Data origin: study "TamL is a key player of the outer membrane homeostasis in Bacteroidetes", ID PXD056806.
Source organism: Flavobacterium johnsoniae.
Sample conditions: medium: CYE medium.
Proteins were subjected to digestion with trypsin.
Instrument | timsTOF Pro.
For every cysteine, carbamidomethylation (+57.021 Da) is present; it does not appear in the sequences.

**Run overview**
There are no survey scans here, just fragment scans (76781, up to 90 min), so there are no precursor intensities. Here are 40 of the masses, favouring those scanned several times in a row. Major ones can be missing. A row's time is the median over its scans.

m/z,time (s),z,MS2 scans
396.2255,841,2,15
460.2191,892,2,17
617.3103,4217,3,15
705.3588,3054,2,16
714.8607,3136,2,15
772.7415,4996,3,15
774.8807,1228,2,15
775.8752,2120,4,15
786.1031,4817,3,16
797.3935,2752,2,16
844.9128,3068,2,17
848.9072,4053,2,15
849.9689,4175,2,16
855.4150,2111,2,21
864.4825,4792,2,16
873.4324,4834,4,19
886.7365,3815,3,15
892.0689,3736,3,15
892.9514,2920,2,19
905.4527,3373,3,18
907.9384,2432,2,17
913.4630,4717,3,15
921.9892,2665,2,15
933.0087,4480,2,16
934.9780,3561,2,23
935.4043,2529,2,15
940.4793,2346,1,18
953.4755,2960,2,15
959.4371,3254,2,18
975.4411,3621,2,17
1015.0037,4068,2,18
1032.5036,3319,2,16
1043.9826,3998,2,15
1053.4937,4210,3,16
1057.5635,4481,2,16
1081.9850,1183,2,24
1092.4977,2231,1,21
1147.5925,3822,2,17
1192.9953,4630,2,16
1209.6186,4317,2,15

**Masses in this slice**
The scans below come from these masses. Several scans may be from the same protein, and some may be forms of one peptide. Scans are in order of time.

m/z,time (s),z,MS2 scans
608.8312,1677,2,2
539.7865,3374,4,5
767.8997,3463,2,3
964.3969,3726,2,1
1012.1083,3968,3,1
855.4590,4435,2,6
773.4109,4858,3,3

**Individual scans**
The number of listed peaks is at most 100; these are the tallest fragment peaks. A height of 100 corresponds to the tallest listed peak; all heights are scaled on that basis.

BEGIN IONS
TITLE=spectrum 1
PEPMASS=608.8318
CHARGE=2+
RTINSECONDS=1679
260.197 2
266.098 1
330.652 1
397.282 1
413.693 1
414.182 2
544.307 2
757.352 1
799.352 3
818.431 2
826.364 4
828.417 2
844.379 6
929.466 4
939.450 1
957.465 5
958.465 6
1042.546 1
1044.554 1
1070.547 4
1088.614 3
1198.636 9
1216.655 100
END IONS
Top candidate: ELRDENSLLK
Confidence in the match: 0.99
Runners-up: none found
Peak annotations: precursor+ = 1216.655, b7+ = 844.379, b8+ = 957.465, b9+ = 1070.547, b7-H2O+ = 826.364, a8+ = 929.466, y9++ = 544.307, y7+ = 818.431, b7-NH3++ = 414.182, y2+ = 260.197, b8-H2O+ = 939.450, b7-H2O++ = 413.693, b6+ = 757.352

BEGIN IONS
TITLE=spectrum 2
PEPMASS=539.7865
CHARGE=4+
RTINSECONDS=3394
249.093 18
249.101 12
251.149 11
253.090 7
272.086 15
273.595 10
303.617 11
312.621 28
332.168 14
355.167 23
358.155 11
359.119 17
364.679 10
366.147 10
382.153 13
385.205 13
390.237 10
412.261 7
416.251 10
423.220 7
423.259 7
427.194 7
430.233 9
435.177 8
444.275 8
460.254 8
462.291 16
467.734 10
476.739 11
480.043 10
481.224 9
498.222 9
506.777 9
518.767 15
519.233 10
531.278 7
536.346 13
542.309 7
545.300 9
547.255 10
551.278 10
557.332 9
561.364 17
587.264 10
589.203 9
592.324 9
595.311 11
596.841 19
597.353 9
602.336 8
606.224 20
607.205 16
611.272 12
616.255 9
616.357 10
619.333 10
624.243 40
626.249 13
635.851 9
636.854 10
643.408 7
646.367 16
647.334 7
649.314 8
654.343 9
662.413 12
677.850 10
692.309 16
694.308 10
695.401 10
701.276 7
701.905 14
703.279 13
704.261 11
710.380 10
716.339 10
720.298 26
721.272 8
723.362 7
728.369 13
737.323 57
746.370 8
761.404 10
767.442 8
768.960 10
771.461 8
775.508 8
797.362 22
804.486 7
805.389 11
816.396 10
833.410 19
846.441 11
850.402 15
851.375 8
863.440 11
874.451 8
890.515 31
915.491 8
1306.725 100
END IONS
Top candidate: unknown

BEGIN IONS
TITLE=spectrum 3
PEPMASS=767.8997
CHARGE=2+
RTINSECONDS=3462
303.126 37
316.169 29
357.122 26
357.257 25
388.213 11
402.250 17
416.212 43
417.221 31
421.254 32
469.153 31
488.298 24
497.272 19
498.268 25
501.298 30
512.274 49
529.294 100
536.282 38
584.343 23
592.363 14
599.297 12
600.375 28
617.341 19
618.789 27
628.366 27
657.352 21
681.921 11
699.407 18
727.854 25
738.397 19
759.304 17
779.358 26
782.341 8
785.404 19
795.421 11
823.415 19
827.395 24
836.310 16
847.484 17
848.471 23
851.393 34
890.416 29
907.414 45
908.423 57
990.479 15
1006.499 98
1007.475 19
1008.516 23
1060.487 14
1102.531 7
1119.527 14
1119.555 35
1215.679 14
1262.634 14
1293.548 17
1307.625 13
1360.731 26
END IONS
Top candidate: SSQILVQENDFVR
Confidence in the match: 0.99
Runners-up: none found
Peak annotations: b5+ = 529.294, y8+ = 1006.499, b5-NH3+ = 512.274, y7+ = 907.414, b4+ = 416.212, y4+ = 536.282, b3+ = 303.126, y3+ = 421.254, a5+ = 501.298, y7-NH3+ = 890.416, b6+ = 628.366, y6+ = 779.358, y11+ = 1360.731, y9-NH3+ = 1102.531

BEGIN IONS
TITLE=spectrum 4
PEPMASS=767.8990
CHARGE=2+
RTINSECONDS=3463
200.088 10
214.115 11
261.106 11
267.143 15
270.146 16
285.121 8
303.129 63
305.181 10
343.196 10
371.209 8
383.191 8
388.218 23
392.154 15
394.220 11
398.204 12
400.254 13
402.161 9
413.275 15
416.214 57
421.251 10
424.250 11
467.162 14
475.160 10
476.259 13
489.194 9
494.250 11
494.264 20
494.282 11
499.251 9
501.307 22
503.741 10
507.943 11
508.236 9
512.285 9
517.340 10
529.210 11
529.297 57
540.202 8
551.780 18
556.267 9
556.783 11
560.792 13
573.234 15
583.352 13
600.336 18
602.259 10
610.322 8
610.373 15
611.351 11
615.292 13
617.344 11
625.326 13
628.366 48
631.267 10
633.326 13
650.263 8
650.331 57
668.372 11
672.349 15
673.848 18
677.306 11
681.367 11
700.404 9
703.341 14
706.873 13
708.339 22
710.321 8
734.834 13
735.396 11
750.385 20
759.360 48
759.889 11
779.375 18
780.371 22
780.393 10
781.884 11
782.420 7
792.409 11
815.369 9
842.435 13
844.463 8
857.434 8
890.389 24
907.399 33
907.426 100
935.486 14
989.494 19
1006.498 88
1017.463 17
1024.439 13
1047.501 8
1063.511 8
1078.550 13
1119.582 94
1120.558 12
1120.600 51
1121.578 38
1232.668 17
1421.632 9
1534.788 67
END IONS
Same precursor as scan 3 and at about the same time. The peaks in common include that scan's b3+, b4+, b5+, b6+, y3+, y6+, y7+ and y8+.
Top candidate: SSQILVQENDFVR
Confidence in the match: 0.99
Runners-up: none found
Peak annotations: y7+ = 907.426, y9+ = 1119.582, y8+ = 1006.498, precursor+ = 1534.788, b3+ = 303.129, b4+ = 416.214, b5+ = 529.297, y5+ = 650.331, b6+ = 628.366, y7-NH3+ = 890.389, a4+ = 388.218, y9-NH3++ = 551.780, y6+ = 779.375, y10+ = 1232.668, y11-NH3++ = 672.349, b4-H2O+ = 398.204, b6-NH3+ = 611.351, y3+ = 421.251, b3-H2O+ = 285.121

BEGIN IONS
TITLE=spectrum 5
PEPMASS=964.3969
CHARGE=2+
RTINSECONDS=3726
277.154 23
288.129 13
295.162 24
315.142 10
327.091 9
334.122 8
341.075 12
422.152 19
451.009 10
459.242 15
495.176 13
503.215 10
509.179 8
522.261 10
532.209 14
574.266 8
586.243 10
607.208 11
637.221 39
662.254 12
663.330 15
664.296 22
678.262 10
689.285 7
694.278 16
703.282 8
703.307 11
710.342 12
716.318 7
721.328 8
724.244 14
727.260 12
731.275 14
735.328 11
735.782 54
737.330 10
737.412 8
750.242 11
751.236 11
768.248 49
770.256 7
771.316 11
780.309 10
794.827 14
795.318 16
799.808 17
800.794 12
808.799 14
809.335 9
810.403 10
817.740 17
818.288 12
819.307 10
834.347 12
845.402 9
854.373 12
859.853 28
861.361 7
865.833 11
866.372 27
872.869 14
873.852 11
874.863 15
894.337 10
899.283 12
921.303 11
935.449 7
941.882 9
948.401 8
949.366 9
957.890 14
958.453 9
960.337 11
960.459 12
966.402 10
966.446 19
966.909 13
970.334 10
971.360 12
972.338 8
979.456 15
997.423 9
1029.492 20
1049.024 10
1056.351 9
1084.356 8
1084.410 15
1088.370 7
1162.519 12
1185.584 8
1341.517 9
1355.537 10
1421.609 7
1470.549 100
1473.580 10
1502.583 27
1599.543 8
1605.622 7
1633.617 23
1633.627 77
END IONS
Top candidate: DDYNEMMANKEEYIY
Confidence in the match: 0.99
Runners-up: none found
Peak annotations: b12+ = 1470.549, b12++ = 735.782, b6+ = 768.248, b5+ = 637.221, y2+ = 295.162, b13+ = 1633.617, y2-H2O+ = 277.154, y8+ = 1029.492, b13-NH3++ = 808.799, b11-H2O++ = 662.254, b12-NH3++ = 727.260, b7+ = 899.283, b6-H2O+ = 750.242, b14++ = 873.852, b6-NH3+ = 751.236, b8+ = 970.334, b11+ = 1341.517, y7+ = 958.453, b9+ = 1084.356, a13+ = 1605.622, y5+ = 716.318

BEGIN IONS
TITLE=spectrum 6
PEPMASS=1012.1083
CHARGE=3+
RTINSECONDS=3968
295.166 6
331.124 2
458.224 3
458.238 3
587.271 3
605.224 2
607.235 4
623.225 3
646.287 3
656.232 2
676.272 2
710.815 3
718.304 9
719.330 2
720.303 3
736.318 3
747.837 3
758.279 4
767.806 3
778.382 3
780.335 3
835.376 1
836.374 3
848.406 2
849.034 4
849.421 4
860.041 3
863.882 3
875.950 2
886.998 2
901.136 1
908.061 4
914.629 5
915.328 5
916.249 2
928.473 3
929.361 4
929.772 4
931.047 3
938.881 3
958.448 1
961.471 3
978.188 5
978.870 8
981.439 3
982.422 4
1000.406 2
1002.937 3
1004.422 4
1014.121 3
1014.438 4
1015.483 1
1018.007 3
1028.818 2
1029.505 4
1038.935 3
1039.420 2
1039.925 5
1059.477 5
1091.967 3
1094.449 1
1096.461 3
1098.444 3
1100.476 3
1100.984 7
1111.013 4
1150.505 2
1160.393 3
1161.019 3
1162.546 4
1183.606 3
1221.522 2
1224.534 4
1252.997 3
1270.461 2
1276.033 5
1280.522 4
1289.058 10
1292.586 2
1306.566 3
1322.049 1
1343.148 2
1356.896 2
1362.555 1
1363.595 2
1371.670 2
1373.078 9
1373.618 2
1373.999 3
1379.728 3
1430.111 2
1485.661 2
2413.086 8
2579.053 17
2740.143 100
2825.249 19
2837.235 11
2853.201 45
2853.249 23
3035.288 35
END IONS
Against scan 5, the neutral mass is about 1106.52 Da heavier. The peaks in common include that scan's y2+, y7+ and y8+. Moved by the same mass, divided by the ion's charge: scan 5's b12++ to 1289.058 (b22++ here), b13+ to 2740.143 (b23+ here).
Top candidate: EYDNTIVGSKDDYNEMMANKEEYIY
Confidence in the match: 0.90
Runners-up: none found
Peak annotations: b23+ = 2740.143, b24+ = 2853.201, a24+ = 2825.249, b22++ = 1289.058, b6-H2O+ = 718.304, y18++ isotope = 1100.984, y2+ = 295.166, b22-NH3++ = 1280.522, y8+ = 1029.505, b21++ = 1224.534, b16-NH3++ = 929.361, y3+ = 458.224, y18-NH3++ = 1091.967, b6+ = 736.318, b5+ = 623.225, y11++ = 710.815, y18++ = 1100.476, y4+ = 587.271, y10++ = 646.287, b18++ = 1038.935, DNT internal = 331.124, b5-H2O+ = 605.224, b7+ = 835.376, y7+ = 958.448

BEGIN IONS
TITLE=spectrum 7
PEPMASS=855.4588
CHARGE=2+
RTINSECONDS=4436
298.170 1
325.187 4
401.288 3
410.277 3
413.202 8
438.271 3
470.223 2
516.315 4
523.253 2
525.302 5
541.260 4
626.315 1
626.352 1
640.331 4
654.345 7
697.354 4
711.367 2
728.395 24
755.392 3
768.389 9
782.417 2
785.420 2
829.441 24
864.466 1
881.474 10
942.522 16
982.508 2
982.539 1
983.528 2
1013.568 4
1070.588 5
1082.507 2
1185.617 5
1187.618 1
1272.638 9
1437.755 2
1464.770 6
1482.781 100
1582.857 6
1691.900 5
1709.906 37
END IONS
Top candidate: AGVPLSDGAITPDDILR
Confidence in the match: 0.99
Runners-up: none found
Peak annotations: y14+ = 1482.781, precursor+ = 1709.906, y6+ = 728.395, y7+ = 829.441, y8+ = 942.522, b10+ = 881.474, y12+ = 1272.638, b9+ = 768.389, PLSD internal = 413.202, y14-H2O+ = 1464.770, y10+ = 1070.588, y11+ = 1185.617, b6+ = 525.302, PLSDGA internal = 541.260, y9+ = 1013.568, b7+ = 640.331, b8+ = 697.354, y4+ = 516.315, b4+ = 325.187, a5+ = 410.277, y3+ = 401.288, b5+ = 438.271, PLSDG internal = 470.223, y15-H2O++ = 782.417, y6-NH3+ = 711.367

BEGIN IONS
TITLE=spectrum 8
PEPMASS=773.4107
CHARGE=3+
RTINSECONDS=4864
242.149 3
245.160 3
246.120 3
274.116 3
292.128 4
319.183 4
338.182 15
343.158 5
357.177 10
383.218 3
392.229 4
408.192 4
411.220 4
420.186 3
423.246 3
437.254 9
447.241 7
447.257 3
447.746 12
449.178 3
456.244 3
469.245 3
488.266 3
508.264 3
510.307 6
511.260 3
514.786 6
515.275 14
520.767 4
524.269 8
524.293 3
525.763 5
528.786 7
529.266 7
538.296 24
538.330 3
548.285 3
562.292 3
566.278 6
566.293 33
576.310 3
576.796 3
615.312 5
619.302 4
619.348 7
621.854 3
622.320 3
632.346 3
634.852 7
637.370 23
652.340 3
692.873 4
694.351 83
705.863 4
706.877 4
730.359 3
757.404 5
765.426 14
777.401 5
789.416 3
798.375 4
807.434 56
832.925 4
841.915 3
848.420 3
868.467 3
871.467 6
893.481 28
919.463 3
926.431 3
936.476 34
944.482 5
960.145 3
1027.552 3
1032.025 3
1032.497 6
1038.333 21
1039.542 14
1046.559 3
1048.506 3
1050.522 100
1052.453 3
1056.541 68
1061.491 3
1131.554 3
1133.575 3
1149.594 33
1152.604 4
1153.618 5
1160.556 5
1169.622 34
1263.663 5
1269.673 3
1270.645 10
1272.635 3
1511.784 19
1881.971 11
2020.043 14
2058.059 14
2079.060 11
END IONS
Top candidate: IQGPAAVQQYLVNEIQEVYR
Confidence in the match: 0.99
Runners-up: none found
Peak annotations: y8+ = 1050.522, y5+ = 694.351, b10+ = 1056.541, y6+ = 807.434, b11+ = 1169.622, y7+ = 936.476, y9+ = 1149.594, y4+ = 566.293, b9+ = 893.481, b6+ = 538.296, b7+ = 637.370, b14+ = 1511.784, y2+ = 338.182, y17+ = 2020.043, b8+ = 765.426, b17+ = 1881.971, NEI internal = 357.177, y3+ = 437.254, y12++ = 777.401, y8++ = 525.763, b11-NH3+ = 1152.604, QY internal = 292.128, y13-NH3++ = 832.925, QQY internal = 420.186, LVNE internal = 456.244, b2+ = 242.149, y6-H2O+ = 789.416, y4-H2O+ = 548.285

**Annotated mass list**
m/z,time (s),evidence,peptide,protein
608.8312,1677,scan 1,ELRDENSLLK,rpoC
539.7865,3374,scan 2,unknown,-
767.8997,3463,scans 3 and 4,SSQILVQENDFVR,rpoC
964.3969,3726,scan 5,DDYNEMMANKEEYIY,rpoC
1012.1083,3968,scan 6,EYDNTIVGSKDDYNEMMANKEEYIY,rpoC
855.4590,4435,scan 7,AGVPLSDGAITPDDILR,rpoC
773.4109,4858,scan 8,IQGPAAVQQYLVNEIQEVYR,rpoC

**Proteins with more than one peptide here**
- Scans 1, 3, 4, 5, 6, 7 and 8: 6 peptides of DNA-directed RNA polymerase subunit beta' (rpoC, A5FIJ4). These scans cover residues 1199-1248, 1323-1332 and 1412-1436 of its 1436 residues.